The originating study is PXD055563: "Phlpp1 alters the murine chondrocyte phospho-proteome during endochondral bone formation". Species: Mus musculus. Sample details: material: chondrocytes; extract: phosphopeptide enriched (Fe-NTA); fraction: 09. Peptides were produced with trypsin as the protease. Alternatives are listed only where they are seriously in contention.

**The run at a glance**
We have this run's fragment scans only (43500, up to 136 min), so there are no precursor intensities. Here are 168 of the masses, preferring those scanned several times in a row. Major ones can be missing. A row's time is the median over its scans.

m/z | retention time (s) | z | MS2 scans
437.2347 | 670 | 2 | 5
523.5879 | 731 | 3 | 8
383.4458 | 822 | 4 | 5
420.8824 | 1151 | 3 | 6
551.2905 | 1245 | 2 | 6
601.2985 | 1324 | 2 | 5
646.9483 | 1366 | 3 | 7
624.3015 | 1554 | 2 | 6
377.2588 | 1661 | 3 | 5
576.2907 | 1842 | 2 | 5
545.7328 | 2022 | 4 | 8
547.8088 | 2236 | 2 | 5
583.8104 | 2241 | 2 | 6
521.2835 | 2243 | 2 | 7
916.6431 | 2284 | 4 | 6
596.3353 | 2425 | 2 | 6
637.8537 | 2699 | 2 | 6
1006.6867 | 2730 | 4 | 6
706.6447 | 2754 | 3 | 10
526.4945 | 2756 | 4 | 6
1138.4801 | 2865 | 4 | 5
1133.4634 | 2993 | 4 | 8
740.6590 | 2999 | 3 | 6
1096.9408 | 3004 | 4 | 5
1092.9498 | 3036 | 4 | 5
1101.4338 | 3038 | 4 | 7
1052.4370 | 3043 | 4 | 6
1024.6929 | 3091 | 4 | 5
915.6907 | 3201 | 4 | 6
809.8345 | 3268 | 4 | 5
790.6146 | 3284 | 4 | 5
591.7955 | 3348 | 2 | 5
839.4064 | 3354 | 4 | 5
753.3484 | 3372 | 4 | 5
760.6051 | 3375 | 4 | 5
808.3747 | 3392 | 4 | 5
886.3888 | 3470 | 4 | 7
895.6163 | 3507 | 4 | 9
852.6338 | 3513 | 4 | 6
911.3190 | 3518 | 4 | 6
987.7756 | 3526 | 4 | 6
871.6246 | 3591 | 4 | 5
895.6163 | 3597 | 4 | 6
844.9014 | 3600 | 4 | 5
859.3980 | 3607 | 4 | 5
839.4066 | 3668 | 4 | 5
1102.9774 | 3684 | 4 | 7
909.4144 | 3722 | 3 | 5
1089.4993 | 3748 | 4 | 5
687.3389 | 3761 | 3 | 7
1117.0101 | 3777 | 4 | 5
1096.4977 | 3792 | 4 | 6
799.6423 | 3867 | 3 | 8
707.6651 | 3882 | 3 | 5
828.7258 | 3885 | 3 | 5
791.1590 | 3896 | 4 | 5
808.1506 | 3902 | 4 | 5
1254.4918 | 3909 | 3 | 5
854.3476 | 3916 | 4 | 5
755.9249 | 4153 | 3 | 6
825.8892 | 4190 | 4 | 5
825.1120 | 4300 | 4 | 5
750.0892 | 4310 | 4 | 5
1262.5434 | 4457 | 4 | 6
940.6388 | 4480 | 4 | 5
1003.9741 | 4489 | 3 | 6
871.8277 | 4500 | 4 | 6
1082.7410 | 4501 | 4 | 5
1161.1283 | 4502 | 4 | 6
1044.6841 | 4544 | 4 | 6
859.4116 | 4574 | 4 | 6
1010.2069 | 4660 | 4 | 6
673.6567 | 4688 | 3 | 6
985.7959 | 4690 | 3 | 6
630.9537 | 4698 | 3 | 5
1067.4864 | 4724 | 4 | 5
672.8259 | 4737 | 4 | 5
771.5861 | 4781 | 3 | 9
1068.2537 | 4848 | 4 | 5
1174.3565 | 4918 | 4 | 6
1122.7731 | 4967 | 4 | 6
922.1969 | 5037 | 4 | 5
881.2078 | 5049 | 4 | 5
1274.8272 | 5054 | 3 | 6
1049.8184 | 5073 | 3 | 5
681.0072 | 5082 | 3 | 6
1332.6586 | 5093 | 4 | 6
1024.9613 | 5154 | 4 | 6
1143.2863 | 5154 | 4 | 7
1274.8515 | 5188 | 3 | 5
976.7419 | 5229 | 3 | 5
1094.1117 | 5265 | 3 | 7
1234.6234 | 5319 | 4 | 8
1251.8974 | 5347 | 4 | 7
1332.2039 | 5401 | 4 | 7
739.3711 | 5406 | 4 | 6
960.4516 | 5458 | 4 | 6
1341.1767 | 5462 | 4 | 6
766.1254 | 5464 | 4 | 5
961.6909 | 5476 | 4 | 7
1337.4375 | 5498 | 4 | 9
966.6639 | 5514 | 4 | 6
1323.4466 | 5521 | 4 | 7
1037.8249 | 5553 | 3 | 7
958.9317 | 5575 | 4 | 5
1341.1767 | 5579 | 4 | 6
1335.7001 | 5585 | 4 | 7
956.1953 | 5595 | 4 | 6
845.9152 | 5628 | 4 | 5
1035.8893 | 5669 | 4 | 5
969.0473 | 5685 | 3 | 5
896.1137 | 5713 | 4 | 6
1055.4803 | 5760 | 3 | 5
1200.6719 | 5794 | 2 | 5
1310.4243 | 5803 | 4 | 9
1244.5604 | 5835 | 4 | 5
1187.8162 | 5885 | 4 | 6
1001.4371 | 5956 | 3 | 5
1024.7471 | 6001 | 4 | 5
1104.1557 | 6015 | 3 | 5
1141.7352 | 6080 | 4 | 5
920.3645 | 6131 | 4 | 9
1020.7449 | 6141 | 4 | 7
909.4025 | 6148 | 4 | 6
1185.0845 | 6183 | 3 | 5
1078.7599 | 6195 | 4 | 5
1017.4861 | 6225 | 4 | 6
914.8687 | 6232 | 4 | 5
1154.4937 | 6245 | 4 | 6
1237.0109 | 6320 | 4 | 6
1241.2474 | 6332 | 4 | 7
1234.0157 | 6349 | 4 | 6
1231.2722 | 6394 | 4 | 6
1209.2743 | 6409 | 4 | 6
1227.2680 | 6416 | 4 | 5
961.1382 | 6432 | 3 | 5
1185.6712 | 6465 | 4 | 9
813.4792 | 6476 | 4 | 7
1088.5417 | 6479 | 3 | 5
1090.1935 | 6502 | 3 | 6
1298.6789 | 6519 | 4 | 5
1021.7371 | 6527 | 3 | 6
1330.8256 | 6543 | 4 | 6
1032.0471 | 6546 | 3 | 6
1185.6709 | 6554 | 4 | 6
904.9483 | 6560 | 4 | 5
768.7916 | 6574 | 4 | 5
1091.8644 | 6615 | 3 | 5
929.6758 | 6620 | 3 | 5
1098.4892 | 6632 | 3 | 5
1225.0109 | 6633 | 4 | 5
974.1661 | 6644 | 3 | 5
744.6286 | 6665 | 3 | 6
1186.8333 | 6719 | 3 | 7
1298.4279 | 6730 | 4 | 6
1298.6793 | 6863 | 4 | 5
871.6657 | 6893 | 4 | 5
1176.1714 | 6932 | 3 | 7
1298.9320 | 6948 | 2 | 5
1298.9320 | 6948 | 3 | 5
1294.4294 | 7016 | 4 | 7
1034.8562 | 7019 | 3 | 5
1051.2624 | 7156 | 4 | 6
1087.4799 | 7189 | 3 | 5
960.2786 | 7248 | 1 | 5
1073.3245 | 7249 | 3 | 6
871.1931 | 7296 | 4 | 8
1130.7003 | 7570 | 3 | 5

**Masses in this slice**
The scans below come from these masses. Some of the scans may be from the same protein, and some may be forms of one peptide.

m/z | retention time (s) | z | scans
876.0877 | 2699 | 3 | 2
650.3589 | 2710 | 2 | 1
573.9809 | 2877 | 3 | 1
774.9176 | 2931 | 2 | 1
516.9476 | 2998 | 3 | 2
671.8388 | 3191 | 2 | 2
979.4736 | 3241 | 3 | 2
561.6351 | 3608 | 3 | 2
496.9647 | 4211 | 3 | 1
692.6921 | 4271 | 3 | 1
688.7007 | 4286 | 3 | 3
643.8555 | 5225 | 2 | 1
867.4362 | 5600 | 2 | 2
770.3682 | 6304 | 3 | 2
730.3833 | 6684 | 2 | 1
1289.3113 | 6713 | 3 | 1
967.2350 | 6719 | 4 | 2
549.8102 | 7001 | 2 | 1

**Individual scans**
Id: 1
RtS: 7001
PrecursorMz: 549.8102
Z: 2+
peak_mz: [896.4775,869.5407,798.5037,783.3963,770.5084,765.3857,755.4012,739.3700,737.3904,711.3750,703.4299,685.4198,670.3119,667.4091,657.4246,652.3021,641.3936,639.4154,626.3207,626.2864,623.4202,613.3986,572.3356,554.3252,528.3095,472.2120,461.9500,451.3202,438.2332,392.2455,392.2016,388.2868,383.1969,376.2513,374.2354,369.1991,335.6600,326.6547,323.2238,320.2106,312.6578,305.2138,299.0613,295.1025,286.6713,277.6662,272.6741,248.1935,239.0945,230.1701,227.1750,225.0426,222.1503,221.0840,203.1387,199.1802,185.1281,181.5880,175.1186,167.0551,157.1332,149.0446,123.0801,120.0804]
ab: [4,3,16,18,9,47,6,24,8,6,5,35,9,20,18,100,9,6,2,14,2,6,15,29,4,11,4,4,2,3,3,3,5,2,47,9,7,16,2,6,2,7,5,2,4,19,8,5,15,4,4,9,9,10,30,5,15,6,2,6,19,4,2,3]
Identified fragments:
185.1281	y2-H2O
203.1387	y2
305.2138	intact tag
472.2120	b1
572.3356	b3-H3PO4
652.3021	b3-H2O
670.3119	b3
685.4198	b4-H3PO4
755.4012	a4
765.3857	b4-H2O
783.3963	b4
798.5037	b5-H3PO4
869.5407	b6-H3PO4
896.4775	b5
Rank 1: (tmtpro)-S(ph)PTLLAL (confidence 99%)

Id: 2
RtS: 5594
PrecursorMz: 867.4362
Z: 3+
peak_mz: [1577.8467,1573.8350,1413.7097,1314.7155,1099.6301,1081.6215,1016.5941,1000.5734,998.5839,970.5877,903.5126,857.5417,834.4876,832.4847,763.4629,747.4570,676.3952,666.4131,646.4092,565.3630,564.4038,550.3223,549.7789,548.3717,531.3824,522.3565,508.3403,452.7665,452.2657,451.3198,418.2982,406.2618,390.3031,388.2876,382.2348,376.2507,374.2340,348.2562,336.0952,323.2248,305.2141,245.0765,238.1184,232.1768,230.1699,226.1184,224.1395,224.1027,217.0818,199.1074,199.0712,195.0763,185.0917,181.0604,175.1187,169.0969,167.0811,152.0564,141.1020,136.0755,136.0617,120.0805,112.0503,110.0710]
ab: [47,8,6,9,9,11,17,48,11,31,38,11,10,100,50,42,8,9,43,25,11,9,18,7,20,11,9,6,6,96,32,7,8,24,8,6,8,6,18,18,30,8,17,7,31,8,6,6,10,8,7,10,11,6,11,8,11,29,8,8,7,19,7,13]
Identified fragments:
141.1020	AP-CO internal
169.0969	AP internal
199.0712	DT-H2O internal
199.1074	PT internal
217.0818	DT internal
305.2141	intact tag
336.0952	PAS(ph) internal
382.2348	y4++
390.3031	a1
418.2982	b1
451.3198	y1
452.2657	y6-H3PO4++
452.7665	y6-H3PO4++ M+1
531.3824	b2
549.7789	y7++
565.3630	y2
646.4092	b3
666.4131	y3
747.4570	b4
763.4629	y4
832.4847	y5-H3PO4
834.4876	b5
903.5126	b6-H3PO4
1000.5734	y7-H3PO4
1016.5941	b7-H3PO4
Rank 1: (tmtpro)-ILDTSS(ph)LTQSAPAS(ph)PTNK(tmtpro) with an M+1 precursor (confidence 80%); else (tmtpro)-ILDTSSLTQS(ph)APAS(ph)PTNK(tmtpro) with an M+1 precursor (confidence 10%); else (tmtpro)-ILDTSSLT(ph)QSAPAS(ph)PTNK(tmtpro) with an M+1 precursor (confidence 5%)
Positional isomers that this scan does not fully resolve.

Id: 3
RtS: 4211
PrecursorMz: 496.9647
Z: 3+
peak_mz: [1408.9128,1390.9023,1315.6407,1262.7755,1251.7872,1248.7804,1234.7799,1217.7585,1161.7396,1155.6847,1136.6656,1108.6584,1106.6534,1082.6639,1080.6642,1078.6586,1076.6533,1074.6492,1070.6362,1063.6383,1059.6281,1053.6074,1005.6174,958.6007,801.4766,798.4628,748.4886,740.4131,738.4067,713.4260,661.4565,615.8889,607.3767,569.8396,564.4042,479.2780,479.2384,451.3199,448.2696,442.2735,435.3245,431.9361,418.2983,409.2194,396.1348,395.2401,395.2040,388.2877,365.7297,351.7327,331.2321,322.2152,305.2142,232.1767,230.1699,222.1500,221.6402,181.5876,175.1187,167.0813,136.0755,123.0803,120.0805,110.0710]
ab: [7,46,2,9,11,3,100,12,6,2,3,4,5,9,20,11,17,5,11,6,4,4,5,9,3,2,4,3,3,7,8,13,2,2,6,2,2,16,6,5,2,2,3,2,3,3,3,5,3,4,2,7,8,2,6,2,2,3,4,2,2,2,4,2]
Identified fragments:
305.2142	intact tag
322.2152	b3-H3PO4++
331.2321	y3++
365.7297	b4-H3PO4++
418.2983	b1
451.3199	y1
564.4042	y2
661.4565	y3
748.4886	y4
Rank 1: (tmtpro)-LS(ph)RSPLK(tmtpro) (confidence 80%); else (tmtpro)-IS(ph)RSPLK(tmtpro) (confidence 5%); else none of these (confidence 15%)
Mass alone cannot separate the I and L versions.

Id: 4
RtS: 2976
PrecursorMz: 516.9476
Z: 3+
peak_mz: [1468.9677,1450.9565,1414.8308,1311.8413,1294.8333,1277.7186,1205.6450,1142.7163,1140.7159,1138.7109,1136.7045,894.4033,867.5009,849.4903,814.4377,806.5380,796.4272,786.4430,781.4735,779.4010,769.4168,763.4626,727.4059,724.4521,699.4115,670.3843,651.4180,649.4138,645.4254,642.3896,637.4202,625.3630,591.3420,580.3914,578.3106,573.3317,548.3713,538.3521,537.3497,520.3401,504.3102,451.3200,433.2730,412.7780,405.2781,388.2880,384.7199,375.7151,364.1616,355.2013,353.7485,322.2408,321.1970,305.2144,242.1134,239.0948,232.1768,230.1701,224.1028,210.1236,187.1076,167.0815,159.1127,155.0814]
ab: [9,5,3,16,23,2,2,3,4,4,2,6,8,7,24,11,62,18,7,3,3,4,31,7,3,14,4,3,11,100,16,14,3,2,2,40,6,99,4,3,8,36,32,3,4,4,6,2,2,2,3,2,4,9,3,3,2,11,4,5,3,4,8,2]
Identified fragments:
155.0814	PG internal
159.1127	SV-CO internal
187.1076	SV internal
224.1028	PGS-H2O internal
242.1134	PGS internal
305.2144	intact tag
405.2781	a1
433.2730	b1
451.3200	y1
504.3102	b2
520.3401	y2-H2O
538.3521	y2
573.3317	b3-H3PO4
637.4202	y3
670.3843	b4-H3PO4
724.4521	y4
727.4059	b5-H3PO4
763.4626	y5-H2O
781.4735	y5
814.4377	b6-H3PO4
894.4033	b6-H2O
Rank 1: (tmtpro)-QAS(ph)PGSVSK(tmtpro) (confidence 99%)

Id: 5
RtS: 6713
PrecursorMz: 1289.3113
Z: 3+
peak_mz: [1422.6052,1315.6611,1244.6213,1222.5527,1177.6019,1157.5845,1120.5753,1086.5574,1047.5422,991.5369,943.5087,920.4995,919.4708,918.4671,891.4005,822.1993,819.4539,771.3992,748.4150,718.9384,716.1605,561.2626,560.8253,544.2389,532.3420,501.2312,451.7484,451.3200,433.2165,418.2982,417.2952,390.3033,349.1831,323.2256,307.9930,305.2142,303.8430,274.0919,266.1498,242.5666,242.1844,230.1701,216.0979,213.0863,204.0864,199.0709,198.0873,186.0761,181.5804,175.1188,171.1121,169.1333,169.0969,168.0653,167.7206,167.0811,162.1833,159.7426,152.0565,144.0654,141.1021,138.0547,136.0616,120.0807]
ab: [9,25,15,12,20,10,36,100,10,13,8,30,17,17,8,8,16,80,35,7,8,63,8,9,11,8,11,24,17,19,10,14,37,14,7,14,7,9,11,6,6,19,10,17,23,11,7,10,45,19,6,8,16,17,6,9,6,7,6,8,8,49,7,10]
Identified fragments:
120.0807	Imm-F
141.1021	AP-CO internal
169.0969	AP internal
171.1121	GL internal
175.1188	y1
198.0873	NT-H2O internal
213.0863	PD internal
216.0979	NT internal
305.2142	intact tag
349.1831	y3
390.3033	a1
418.2982	b1
532.3420	b2
544.2389	y5-NH3
561.2626	y5
748.4150	b4
771.3992	y7
819.4539	b5
918.4671	y8
919.4708	y8 M+1
920.4995	b6
991.5369	b7
1086.5574	y10
1120.5753	b8
1157.5845	y11
1177.6019	b9
1244.6213	y12
1315.6611	y13
Rank 1: (tmtpro)-LNTDATAEGLNTVAPVS(ph)PSQSLASAPAFPIPDSSR (confidence 45%); else (tmtpro)-LNTDATAEGLNT(ph)VAPVSPSQSLASAPAFPIPDSSR (confidence 20%); else (tmtpro)-LNTDATAEGLNTVAPVSPSQS(ph)LASAPAFPIPDSSR (confidence 20%); else (tmtpro)-LNTDATAEGLNTVAPVSPS(ph)QSLASAPAFPIPDSSR (confidence 15%)
Positional isomers that this scan does not fully resolve.

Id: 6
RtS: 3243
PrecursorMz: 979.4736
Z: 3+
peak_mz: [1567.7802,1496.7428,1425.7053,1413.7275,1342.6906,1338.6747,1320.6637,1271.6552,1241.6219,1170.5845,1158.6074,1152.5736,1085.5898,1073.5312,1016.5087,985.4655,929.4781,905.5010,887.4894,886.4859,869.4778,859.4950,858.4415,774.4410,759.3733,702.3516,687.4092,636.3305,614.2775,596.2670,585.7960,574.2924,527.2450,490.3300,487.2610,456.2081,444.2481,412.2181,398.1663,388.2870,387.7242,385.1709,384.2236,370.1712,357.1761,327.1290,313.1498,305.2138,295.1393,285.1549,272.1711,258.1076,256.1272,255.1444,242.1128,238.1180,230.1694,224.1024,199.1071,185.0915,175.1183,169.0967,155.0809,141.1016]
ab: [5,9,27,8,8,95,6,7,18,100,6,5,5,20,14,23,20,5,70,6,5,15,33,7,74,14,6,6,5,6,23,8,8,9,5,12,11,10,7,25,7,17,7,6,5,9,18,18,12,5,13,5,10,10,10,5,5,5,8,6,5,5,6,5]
Identified fragments:
141.1016	PA-CO internal
155.0809	PG internal
169.0967	PA internal
175.1183	y1
185.0915	SP internal
199.1071	PT internal
224.1024	PGS-H2O internal
238.1180	PTG-H2O internal
242.1128	PGS internal
255.1444	y2-NH3
256.1272	PTG internal
258.1076	b3
272.1711	y2
285.1549	AVGG internal
295.1393	SQP-H2O internal
305.2138	intact tag
313.1498	SQP internal
327.1290	b4-H3PO4
385.1709	PTGE internal
398.1663	b5-H3PO4
412.2181	PGSAV internal
444.2481	b7-H3PO4++
456.2081	PTGEA internal
487.2610	y4
490.3300	GK(tmtpro) internal
527.2450	PTGEAA internal
574.2924	y5
585.7960	y13++
636.3305	b11-H3PO4++
702.3516	y7
759.3733	y8
858.4415	y9
887.4894	b7-H3PO4
929.4781	y10
985.4655	b7
1016.5087	y11
1073.5312	y12
1085.5898	b9-H3PO4
1152.5736	y13-H2O
1170.5845	y13
1241.6219	y14
1271.6552	b11-H3PO4
1320.6637	y15-H2O
1338.6747	y15
1342.6906	b12-H3PO4
1413.7275	b13-H3PO4
1425.7053	y16
1496.7428	y17
1567.7802	y18
Rank 1: (ac)-ASGS(ph)AGK(tmtpro)PTGEAASPAPGSAVGGASSQPR (confidence 90%); else (ac)-AS(ph)GSAGK(tmtpro)PTGEAASPAPGSAVGGASSQPR (confidence 5%)
Positional isomers that this scan does not fully resolve.

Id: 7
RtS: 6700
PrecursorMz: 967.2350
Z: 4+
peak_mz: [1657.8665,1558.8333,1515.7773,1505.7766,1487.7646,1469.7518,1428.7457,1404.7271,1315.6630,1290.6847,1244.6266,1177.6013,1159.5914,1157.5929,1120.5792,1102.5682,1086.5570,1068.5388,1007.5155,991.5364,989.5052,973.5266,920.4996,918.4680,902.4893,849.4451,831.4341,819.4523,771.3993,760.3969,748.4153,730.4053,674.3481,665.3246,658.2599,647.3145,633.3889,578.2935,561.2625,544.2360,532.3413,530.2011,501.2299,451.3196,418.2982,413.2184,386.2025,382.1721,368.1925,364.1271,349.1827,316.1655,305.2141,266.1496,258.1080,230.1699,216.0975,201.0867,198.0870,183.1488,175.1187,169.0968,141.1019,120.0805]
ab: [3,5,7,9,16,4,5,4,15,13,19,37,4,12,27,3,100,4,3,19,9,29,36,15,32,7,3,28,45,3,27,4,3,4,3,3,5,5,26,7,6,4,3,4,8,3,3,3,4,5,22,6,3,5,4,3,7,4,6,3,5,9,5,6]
Identified fragments:
120.0805	Imm-F
141.1019	AP-CO internal
169.0968	AP internal
175.1187	y1
198.0870	NT-H2O internal
201.0867	AE internal
216.0975	NT internal
258.1080	AEG internal
305.2141	intact tag
316.1655	PAF internal
349.1827	y3
364.1271	PVS(ph) internal
386.2025	y7++
413.2184	PAFP internal
418.2982	b1
532.3413	b2
544.2360	y5-NH3
561.2625	y5
633.3889	b3
674.3481	y6
730.4053	b4-H2O
748.4153	b4
771.3993	y7
819.4523	b5
902.4893	b6-H2O
918.4680	y8
920.4996	b6
973.5266	b7-H2O
989.5052	y9
991.5364	b7
1068.5388	y10-H2O
1086.5570	y10
1102.5682	b8-H2O
1120.5792	b8
1157.5929	y11
1159.5914	b9-H2O
1177.6013	b9
1244.6266	y12
1290.6847	b10
1315.6630	y13
1404.7271	b11
1428.7457	y14
1487.7646	b12-H2O
1505.7766	b12
1515.7773	y15
1657.8665	b14-H2O
Rank 1: (tmtpro)-LNTDATAEGLNTVAPVS(ph)PSQSLASAPAFPIPDSSR (confidence 55%); else (tmtpro)-LNTDATAEGLNTVAPVSPS(ph)QSLASAPAFPIPDSSR (confidence 30%); else (tmtpro)-LNTDATAEGLNT(ph)VAPVSPSQSLASAPAFPIPDSSR (confidence 10%)
Positional isomers that this scan does not fully resolve.

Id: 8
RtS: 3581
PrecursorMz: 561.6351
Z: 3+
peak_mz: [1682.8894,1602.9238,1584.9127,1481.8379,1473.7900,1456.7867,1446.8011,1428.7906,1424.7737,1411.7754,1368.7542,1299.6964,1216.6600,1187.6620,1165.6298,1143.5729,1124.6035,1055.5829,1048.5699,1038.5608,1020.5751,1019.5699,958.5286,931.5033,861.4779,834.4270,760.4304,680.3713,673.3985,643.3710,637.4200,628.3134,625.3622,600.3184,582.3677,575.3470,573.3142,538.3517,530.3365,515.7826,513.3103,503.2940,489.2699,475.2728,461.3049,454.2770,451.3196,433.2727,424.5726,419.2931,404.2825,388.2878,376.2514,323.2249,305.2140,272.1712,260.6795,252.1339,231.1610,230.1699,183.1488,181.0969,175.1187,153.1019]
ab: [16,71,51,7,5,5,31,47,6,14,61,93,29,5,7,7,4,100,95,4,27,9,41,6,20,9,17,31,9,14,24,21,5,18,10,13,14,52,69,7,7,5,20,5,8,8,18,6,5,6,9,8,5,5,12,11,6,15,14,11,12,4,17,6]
Identified fragments:
175.1187	y1
231.1610	b1++
305.2140	intact tag
503.2940	y4
530.3365	b2-H3PO4
600.3184	a2
628.3134	b2
673.3985	y6
760.4304	y7
861.4779	y8
958.5286	y9
1038.5608	y10-NH3
1055.5829	y10
1124.6035	y11-H3PO4
1682.8894	prec
Rank 1: (tmtpro)-RS(ph)PPTSGLQSLR (confidence 99%)

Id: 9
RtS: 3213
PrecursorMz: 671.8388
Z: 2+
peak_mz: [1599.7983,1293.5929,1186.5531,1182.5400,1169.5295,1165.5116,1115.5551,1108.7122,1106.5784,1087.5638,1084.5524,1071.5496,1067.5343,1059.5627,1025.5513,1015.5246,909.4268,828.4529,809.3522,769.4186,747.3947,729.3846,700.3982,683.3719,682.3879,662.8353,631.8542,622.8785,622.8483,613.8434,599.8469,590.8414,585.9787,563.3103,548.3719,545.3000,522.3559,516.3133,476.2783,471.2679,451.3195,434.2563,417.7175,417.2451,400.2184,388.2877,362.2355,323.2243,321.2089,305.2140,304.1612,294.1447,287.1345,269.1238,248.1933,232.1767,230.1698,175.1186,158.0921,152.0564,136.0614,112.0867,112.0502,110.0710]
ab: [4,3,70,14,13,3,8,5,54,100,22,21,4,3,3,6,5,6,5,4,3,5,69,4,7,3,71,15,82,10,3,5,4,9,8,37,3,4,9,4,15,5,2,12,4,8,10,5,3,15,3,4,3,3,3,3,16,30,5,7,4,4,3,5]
Identified fragments:
112.0867	Imm-R-NH3
158.0921	y1-NH3
175.1186	y1
287.1345	y2-NH3
304.1612	y2
305.2140	intact tag
362.2355	b1
400.2184	y3-NH3
417.2451	y3
476.2783	b2
516.3133	y4
545.3000	b3-H3PO4
622.8483	prec-H3PO4++
662.8353	prec-H2O++
682.3879	y6-H2O
683.3719	y6-NH3
700.3982	y6
729.3846	b5-H3PO4
769.4186	y7-H3PO4
809.3522	b5-H2O
828.4529	b6-H3PO4
Rank 1: (tmtpro)-GNS(ph)PSVLER (confidence 99%)

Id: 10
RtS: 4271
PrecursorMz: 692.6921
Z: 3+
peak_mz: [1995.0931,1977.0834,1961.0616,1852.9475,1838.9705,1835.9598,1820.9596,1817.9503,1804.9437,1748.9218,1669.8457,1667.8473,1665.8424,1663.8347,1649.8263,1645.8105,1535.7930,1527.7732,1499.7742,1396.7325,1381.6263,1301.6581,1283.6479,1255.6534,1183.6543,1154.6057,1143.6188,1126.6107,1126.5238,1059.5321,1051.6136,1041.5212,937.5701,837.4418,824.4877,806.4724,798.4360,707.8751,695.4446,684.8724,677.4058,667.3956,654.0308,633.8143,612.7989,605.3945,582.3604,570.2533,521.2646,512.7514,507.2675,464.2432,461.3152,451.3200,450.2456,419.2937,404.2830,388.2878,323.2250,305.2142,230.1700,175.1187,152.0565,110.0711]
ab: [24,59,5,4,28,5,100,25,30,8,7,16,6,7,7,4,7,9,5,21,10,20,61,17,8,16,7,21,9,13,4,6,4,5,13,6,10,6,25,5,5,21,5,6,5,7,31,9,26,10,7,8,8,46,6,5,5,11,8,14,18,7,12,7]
Identified fragments:
110.0711	Imm-H
305.2142	intact tag
451.3200	y1
461.3152	b1
464.2432	b5-H3PO4++
521.2646	b6-H3PO4++
570.2533	b6++
582.3604	y2
667.3956	b3-H3PO4
695.4446	y3
798.4360	b4-H3PO4
806.4724	y4-H2O
824.4877	y4
937.5701	y5
1041.5212	b6-H3PO4
1051.6136	y6
1154.6057	b7-H3PO4
1283.6479	b8-H3PO4
1381.6263	b8
1396.7325	b9-H3PO4
1527.7732	b10-H3PO4
Rank 1: (tmtpro)-RHS(ph)MENLELMK(tmtpro) (confidence 99%)

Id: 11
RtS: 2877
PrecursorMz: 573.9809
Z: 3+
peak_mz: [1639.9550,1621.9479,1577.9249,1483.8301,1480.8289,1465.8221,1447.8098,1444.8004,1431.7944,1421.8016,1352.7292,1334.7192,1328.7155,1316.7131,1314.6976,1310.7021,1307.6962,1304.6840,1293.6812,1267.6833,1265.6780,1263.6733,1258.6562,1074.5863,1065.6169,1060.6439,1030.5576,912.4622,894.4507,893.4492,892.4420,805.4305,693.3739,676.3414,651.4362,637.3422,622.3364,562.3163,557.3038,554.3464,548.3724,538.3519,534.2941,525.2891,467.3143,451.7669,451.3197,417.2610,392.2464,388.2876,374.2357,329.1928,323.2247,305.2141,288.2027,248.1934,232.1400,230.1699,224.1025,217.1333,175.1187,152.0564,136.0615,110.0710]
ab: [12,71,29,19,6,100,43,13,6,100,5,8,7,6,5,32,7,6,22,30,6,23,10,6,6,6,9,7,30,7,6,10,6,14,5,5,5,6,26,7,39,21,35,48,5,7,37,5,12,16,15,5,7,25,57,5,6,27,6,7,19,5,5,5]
Identified fragments:
305.2141	intact tag
392.2464	b1
417.2610	y4++
451.3197	y1
548.3724	y2
562.3163	b3-H3PO4
1060.6439	y6
1074.5863	b7-H3PO4
Rank 1: (tmtpro)-STS(ph)LNERPK(tmtpro) (confidence 55%); else (tmtpro)-ST(ph)SLNERPK(tmtpro) (confidence 25%); else none of these (confidence 20%)
Positional isomers that this scan does not fully resolve.

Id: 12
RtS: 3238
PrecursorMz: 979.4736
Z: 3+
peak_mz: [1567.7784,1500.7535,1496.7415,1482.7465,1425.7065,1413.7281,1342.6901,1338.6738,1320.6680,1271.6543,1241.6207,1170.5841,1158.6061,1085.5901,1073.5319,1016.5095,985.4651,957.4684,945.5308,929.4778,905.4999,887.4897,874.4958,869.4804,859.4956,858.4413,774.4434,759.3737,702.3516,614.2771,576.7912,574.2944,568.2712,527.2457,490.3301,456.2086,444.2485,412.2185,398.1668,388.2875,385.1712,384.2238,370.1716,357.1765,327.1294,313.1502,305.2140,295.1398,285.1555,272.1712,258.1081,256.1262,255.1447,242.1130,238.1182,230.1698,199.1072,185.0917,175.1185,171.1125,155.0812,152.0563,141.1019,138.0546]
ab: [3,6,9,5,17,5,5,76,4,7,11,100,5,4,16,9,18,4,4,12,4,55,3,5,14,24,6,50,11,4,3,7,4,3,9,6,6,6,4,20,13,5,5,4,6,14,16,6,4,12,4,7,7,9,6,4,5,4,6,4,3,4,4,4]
The same precursor as scan 6 and at about the same time. Recurring here: that scan's y11, y12, y13, y14, y15, y16, y17 and y18.
Identified fragments:
155.0812	PG internal
171.1125	AV internal
175.1185	y1
185.0917	SP internal
199.1072	PT internal
238.1182	PTG-H2O internal
242.1130	PGS internal
255.1447	y2-NH3
256.1262	PTG internal
258.1081	b3
272.1712	y2
285.1555	AVGG internal
295.1398	SQP-H2O internal
305.2140	intact tag
313.1502	SQP internal
327.1294	b4-H3PO4
385.1712	PTGE internal
398.1668	b5-H3PO4
412.2185	PGSAV internal
444.2485	b7-H3PO4++
456.2086	PTGEA internal
490.3301	GK(tmtpro) internal
527.2457	PTGEAA internal
574.2944	y5
576.7912	y13-H2O++
702.3516	y7
759.3737	y8
858.4413	y9
887.4897	b7-H3PO4
929.4778	y10
957.4684	a7
985.4651	b7
1016.5095	y11
1073.5319	y12
1085.5901	b9-H3PO4
1170.5841	y13
1241.6207	y14
1271.6543	b11-H3PO4
1320.6680	y15-H2O
1338.6738	y15
1342.6901	b12-H3PO4
1413.7281	b13-H3PO4
1425.7065	y16
1496.7415	y17
1500.7535	b14-H3PO4
1567.7784	y18
Rank 1: (ac)-ASGS(ph)AGK(tmtpro)PTGEAASPAPGSAVGGASSQPR (confidence 95%)

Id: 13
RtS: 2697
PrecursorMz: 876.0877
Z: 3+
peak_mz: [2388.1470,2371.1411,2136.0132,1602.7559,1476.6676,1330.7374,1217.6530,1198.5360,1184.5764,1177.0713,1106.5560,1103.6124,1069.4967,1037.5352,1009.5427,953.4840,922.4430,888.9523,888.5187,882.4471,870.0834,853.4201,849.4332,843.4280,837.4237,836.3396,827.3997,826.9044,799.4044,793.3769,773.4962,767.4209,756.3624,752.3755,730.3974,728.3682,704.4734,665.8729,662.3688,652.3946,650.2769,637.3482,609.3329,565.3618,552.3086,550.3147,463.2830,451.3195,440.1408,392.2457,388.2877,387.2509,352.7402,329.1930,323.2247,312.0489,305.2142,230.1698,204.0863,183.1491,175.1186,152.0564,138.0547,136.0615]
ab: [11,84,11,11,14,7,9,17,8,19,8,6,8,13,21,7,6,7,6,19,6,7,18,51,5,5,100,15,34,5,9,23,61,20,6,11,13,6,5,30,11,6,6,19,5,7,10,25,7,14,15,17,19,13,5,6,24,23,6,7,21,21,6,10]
Identified fragments:
175.1186	y1
305.2142	intact tag
352.7402	y3++
387.2509	y4-H3PO4++
392.2457	b1
463.2830	b2
550.3147	b3
552.3086	y7-H3PO4++
609.3329	y8-H3PO4++
637.3482	b4
665.8729	y9-H3PO4++
704.4734	y3
730.3974	y10-H3PO4++
752.3755	b5
773.4962	y4-H3PO4
843.4280	prec-H3PO4+++
853.4201	b6
870.0834	prec-H2O+++
888.5187	y5-H3PO4
888.9523	y13-H3PO4++
922.4430	b7-H2O
1069.4967	b8
1103.6124	y7-H3PO4
1198.5360	b9
1217.6530	y8-H3PO4
1330.7374	y9-H3PO4
Rank 1: (tmtpro)-SASSDTSEELNSQDS(ph)PK(tmtpro)R (confidence 99%)

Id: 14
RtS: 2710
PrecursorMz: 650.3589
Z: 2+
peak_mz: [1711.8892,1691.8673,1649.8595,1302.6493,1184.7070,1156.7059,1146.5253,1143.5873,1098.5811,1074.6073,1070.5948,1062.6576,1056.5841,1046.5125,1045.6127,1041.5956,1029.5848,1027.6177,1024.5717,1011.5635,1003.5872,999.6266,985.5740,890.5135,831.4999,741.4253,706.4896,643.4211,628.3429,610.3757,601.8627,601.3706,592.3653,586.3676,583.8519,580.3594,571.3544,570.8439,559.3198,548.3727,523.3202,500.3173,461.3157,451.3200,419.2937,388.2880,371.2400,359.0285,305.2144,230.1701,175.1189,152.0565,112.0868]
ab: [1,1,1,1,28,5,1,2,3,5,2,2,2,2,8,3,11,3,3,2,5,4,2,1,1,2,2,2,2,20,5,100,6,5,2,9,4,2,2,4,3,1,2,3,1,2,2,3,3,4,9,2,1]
Identified fragments:
112.0868	Imm-R-NH3
175.1189	y1
305.2144	intact tag
371.2400	y3
461.3157	b1
559.3198	y5
601.3706	prec-H3PO4++
628.3429	y6-H3PO4
643.4211	b3-H3PO4
741.4253	y7-H3PO4
831.4999	b5-H3PO4
1027.6177	b7-H3PO4
Rank 1: (tmtpro)-RLS(ph)TSPVR (confidence 90%); else (tmtpro)-RLSTS(ph)PVR (confidence 5%)
Positional isomers that this scan does not fully resolve.

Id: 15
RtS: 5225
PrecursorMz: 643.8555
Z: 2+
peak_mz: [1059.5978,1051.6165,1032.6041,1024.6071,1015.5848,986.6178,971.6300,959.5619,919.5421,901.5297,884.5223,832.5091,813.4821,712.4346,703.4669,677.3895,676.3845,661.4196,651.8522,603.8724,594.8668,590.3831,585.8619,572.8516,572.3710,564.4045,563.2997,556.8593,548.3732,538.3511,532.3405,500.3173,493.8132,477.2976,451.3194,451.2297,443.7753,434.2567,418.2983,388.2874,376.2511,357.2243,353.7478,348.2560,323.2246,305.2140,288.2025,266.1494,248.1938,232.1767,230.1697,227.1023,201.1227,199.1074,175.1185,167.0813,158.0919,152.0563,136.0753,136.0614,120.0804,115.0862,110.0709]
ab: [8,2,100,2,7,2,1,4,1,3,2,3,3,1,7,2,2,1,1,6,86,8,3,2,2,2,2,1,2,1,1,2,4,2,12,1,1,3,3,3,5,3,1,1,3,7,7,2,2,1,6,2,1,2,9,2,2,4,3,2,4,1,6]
Identified fragments:
158.0919	y1-NH3
175.1185	y1
288.2025	y2
305.2140	intact tag
348.2560	a1
357.2243	y3-H3PO4
376.2511	b1
477.2976	b2
572.3710	b3-H2O
590.3831	b3
594.8668	prec-H3PO4++
703.4669	b4
712.4346	y6-H3PO4
813.4821	y7-H3PO4
832.5091	b5
901.5297	b6-H3PO4
Rank 1: (tmtpro)-ATLLES(ph)IR (confidence 99%)

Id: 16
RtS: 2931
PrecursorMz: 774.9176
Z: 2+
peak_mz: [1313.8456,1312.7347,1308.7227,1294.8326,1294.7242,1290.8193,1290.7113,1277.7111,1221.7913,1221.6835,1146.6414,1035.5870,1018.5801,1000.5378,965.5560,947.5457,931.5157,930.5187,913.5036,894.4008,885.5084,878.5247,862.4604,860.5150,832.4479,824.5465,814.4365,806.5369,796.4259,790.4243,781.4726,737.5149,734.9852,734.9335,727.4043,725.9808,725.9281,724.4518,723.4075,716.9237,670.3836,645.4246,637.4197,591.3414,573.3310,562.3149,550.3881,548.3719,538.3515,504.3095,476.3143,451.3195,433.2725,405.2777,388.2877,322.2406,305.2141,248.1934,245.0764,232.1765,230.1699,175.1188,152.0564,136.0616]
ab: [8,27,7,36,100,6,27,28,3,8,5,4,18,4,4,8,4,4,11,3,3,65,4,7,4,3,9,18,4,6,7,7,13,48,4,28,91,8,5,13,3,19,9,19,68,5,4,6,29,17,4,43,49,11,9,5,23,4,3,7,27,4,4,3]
Same neutral mass as scan 4, at another charge. The peaks in common include that scan's b1, b2, y1, y2, y3, y4 and y5.
Identified fragments:
305.2141	intact tag
405.2777	a1
433.2725	b1
451.3195	y1
476.3143	a2
504.3095	b2
538.3515	y2
573.3310	b3-H3PO4
637.4197	y3
670.3836	b4-H3PO4
724.4518	y4
725.9281	prec-H3PO4++
727.4043	b5-H3PO4
781.4726	y5
814.4365	b6-H3PO4
860.5150	y6-H2O
878.5247	y6
894.4008	b6-H2O
913.5036	b7-H3PO4
947.5457	y7-H3PO4
1000.5378	b8-H3PO4
1018.5801	y8-H3PO4
Rank 1: (tmtpro)-QAS(ph)PGSVSK(tmtpro) (confidence 99%)

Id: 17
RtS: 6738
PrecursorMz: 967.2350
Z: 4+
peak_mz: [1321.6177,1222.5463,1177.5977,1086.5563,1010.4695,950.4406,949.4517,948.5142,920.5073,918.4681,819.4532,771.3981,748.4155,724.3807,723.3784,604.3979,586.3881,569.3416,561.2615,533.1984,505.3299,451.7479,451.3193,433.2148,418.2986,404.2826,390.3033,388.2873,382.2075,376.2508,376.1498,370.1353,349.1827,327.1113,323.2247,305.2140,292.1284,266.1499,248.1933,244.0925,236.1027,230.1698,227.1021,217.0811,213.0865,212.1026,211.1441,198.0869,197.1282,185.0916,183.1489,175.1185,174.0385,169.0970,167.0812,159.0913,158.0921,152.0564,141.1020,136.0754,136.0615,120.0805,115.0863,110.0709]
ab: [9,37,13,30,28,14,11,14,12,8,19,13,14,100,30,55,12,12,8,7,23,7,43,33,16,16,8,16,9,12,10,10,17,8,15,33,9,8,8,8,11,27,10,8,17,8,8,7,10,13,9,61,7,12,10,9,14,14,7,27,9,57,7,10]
Identified fragments:
120.0805	Imm-F
158.0921	y1-NH3
175.1185	y1
305.2140	intact tag
349.1827	y3
390.3033	a1
418.2986	b1
561.2615	y5
748.4155	b4
771.3981	y7
819.4532	b5
918.4681	y8
920.5073	b6
1086.5563	y10
1177.5977	b9
Rank 1: (tmtpro)-LNTDATAEGLNTVAPVS(ph)PSQSLASAPAFPIPDSSR (confidence 35%); else (tmtpro)-LNTDATAEGLNTVAPVSPSQSLAS(ph)APAFPIPDSSR (confidence 25%); else (tmtpro)-LNTDATAEGLNT(ph)VAPVSPSQSLASAPAFPIPDSSR (confidence 10%); else (tmtpro)-LNTDATAEGLNTVAPVSPSQS(ph)LASAPAFPIPDSSR (confidence 10%); else none of these (confidence 20%)
Positional isomers that this scan does not fully resolve.

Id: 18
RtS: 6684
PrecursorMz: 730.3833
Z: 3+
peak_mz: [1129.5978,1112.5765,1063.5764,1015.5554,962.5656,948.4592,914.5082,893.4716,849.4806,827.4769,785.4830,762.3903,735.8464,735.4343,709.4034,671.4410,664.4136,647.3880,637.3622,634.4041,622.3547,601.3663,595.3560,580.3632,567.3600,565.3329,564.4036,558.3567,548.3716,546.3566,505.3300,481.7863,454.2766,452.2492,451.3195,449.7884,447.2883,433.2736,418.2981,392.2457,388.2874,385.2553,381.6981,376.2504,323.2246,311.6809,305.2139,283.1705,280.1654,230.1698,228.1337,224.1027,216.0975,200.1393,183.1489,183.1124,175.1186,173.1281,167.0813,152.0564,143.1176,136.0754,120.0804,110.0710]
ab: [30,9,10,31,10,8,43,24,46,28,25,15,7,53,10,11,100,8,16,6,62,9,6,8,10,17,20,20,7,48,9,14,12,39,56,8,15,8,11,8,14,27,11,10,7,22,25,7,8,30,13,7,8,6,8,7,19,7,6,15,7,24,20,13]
Identified fragments:
136.0754	Imm-Y
175.1186	y1
200.1393	LN-CO internal
216.0975	NT internal
228.1337	LN internal
305.2139	intact tag
381.6981	y6++
385.2553	y3
452.2492	b1
454.2766	y4-H3PO4
558.3567	b3-CH4SO
565.3329	b2
567.3600	y5-H3PO4
622.3547	b3
664.4136	y6-H3PO4
671.4410	b4-CH4SO
735.4343	b4
762.3903	y6
785.4830	b5-CH4SO
827.4769	y7-H3PO4
849.4806	b5
914.5082	y8-H3PO4
962.5656	b6
1015.5554	y9-H3PO4
1129.5978	y10-H3PO4
Rank 1: (tmtpro)-M(ox)LGLNLNTSYPLS(ph)PLR (confidence 99%)

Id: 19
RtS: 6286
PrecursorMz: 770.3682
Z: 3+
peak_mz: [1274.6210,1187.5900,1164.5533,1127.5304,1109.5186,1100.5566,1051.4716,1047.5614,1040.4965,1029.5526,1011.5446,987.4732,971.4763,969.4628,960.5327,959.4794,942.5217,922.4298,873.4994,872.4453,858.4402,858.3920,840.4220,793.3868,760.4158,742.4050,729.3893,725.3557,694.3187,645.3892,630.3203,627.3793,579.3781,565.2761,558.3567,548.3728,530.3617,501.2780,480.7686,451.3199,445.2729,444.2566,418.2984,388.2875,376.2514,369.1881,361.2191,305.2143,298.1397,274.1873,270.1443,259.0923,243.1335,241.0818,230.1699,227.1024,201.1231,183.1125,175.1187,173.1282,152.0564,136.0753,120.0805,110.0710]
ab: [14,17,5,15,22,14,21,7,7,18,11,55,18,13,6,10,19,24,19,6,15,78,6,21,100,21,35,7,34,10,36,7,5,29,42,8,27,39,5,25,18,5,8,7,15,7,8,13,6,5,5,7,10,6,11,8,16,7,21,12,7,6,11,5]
Identified fragments:
173.1282	LS-CO internal
175.1187	y1
183.1125	LS-H2O internal
201.1231	LS internal
241.0818	EE-H2O internal
243.1335	LE internal
259.0923	EE internal
274.1873	y2
305.2143	intact tag
361.2191	y3
376.2514	b1
444.2566	y4-CH4SO
445.2729	b2-H3PO4
501.2780	y5-CH4SO
558.3567	b3-H3PO4
565.2761	y5
630.3203	y6-CH4SO
645.3892	b4-H3PO4
694.3187	y6
725.3557	b4-H2O
729.3893	y7-CH4SO
760.4158	b5-H3PO4
793.3868	y7
858.3920	b5
873.4994	b6-H3PO4
922.4298	y8
960.5327	b7-H3PO4
971.4763	b6
987.4732	y9-CH4SO
1040.4965	b7-H2O
1047.5614	b8-H3PO4
1051.4716	y9
1100.5566	y10-CH4SO
1127.5304	b8-H2O
1164.5533	y10
1187.5900	y11-CH4SO
1274.6210	y12-CH4SO
Rank 1: (tmtpro)-AS(ph)LSDLSSLEEVEGM(ox)SVR (confidence 99%)

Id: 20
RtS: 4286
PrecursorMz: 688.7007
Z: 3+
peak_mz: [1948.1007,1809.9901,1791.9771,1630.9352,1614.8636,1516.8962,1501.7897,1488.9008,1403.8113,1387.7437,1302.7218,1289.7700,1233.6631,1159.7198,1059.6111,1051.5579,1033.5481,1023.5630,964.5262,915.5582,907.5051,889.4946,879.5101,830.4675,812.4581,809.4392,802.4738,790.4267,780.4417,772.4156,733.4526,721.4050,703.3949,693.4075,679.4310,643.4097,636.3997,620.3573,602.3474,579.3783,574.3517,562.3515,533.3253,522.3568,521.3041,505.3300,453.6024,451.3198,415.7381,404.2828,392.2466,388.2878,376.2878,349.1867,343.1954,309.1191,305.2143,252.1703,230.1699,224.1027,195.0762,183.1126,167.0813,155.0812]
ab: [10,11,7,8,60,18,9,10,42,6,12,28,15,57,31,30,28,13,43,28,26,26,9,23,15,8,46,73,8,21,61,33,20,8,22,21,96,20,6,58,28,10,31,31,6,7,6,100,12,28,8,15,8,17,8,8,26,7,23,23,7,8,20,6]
Identified fragments:
155.0812	PG internal
305.2143	intact tag
376.2878	a1
404.2828	b1
451.3198	y1
505.3300	a2
522.3568	y2
533.3253	b2
562.3515	y3-NH3
579.3783	y3
602.3474	b3-H2O
620.3573	b3
636.3997	y4
693.4075	a4
703.3949	b4-H2O
721.4050	b4
733.4526	y5
790.4267	b5-H2O
802.4738	y6-H3PO4
879.5101	a6
889.4946	b6-H2O
907.5051	b6
915.5582	y7-H3PO4
964.5262	b7
1023.5630	a8
1033.5481	b8-H2O
1051.5579	b8
1059.6111	y9-H3PO4
1233.6631	b10-H3PO4
1387.7437	b12-H3PO4
Rank 1: (tmtpro)-VESTSVGSIS(ph)PGGAK(tmtpro) (confidence 99%)

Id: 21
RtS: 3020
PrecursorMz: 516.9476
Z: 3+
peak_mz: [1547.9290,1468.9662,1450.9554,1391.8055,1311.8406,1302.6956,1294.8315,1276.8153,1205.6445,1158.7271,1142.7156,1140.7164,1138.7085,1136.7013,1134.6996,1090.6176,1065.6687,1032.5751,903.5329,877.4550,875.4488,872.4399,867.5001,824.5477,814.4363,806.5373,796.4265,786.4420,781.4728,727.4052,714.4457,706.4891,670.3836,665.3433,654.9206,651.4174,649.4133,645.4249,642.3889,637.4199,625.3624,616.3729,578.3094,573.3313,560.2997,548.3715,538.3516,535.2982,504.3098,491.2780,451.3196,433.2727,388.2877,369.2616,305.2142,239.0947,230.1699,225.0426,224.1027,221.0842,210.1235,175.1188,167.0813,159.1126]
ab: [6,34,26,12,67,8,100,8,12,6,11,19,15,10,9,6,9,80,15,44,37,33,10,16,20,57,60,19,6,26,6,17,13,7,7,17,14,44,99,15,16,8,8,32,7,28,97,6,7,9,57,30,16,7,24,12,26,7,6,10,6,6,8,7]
Same precursor as scan 4. Recurring here: that scan's b1, b2, y1, y2, y3 and y5.
Identified fragments:
305.2142	intact tag
433.2727	b1
451.3196	y1
504.3098	b2
538.3516	y2
573.3313	b3-H3PO4
637.4199	y3
670.3836	b4-H3PO4
727.4052	b5-H3PO4
781.4728	y5
814.4363	b6-H3PO4
Rank 1: (tmtpro)-QAS(ph)PGSVSK(tmtpro) (confidence 99%)

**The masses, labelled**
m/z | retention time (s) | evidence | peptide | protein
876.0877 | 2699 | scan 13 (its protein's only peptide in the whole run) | (tmtpro)-SASSDTSEELNSQDS(ph)PK(tmtpro)R | Nherf1 (rests on one peptide)
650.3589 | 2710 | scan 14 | (tmtpro)-RLS(ph)TSPVR (site uncertain) | Epb41l3
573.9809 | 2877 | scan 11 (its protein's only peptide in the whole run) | (tmtpro)-STS(ph)LNERPK(tmtpro) (site uncertain) | Tsc2 (rests on one peptide)
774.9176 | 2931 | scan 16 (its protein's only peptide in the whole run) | (tmtpro)-QAS(ph)PGSVSK(tmtpro) | Igf2bp3 (rests on one peptide)
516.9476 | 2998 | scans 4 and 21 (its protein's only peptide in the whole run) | (tmtpro)-QAS(ph)PGSVSK(tmtpro) | Igf2bp3 (rests on one peptide)
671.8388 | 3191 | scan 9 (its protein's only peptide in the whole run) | (tmtpro)-GNS(ph)PSVLER | Gpsm2 (rests on one peptide)
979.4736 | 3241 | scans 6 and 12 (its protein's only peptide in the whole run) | (ac)-ASGS(ph)AGK(tmtpro)PTGEAASPAPGSAVGGASSQPR | Tlnrd1 (rests on one peptide)
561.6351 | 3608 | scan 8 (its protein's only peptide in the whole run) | (tmtpro)-RS(ph)PPTSGLQSLR | Fosl2 (rests on one peptide)
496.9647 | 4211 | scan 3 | (tmtpro)-LS(ph)RSPLK(tmtpro) (I or L uncertain) | Epb41l3
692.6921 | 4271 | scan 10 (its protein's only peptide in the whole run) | (tmtpro)-RHS(ph)MENLELMK(tmtpro) | Gpsm2 (rests on one peptide)
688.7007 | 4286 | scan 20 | (tmtpro)-VESTSVGSIS(ph)PGGAK(tmtpro) | Epb41l3
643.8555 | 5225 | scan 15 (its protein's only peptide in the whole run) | (tmtpro)-ATLLES(ph)IR | Washc1 (rests on one peptide)
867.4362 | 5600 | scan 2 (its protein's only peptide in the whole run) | (tmtpro)-ILDTSS(ph)LTQSAPAS(ph)PTNK(tmtpro) with an M+1 precursor (site uncertain) | Rptor (rests on one peptide)
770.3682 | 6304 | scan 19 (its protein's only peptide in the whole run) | (tmtpro)-AS(ph)LSDLSSLEEVEGM(ox)SVR | Rnf34 (rests on one peptide)
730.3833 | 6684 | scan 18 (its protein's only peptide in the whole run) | (tmtpro)-M(ox)LGLNLNTSYPLS(ph)PLR | Pla2g4a (rests on one peptide)
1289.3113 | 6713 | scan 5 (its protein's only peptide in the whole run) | (tmtpro)-LNTDATAEGLNTVAPVS(ph)PSQSLASAPAFPIPDSSR (site uncertain) | Znf704 (rests on one peptide)
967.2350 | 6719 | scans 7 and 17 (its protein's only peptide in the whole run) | (tmtpro)-LNTDATAEGLNTVAPVS(ph)PSQSLASAPAFPIPDSSR (site uncertain) | Znf704 (rests on one peptide)
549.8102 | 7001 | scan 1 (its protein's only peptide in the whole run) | (tmtpro)-S(ph)PTLLAL | Fosl2 (or a close relative) (rests on one peptide)

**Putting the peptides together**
- Scans 1 and 8: 2 peptides of Fos-related antigen 2 (Fosl2, P47930). These scans cover residues 199-210 and 320-326 of its 326 residues. 1 of the peptides could also come from a close relative.
- Scans 3, 14 and 20: 3 peptides of Band 4.1-like protein 3 (Epb41l3, Q9WV92). These scans cover residues 104-110, 597-604 and 795-809 of its 929 residues.
- Scans 9 and 10: 2 peptides of G-protein-signaling modulator 2 (Gpsm2, Q8VDU0). These scans cover residues 406-416 and 576-584 of its 679 residues.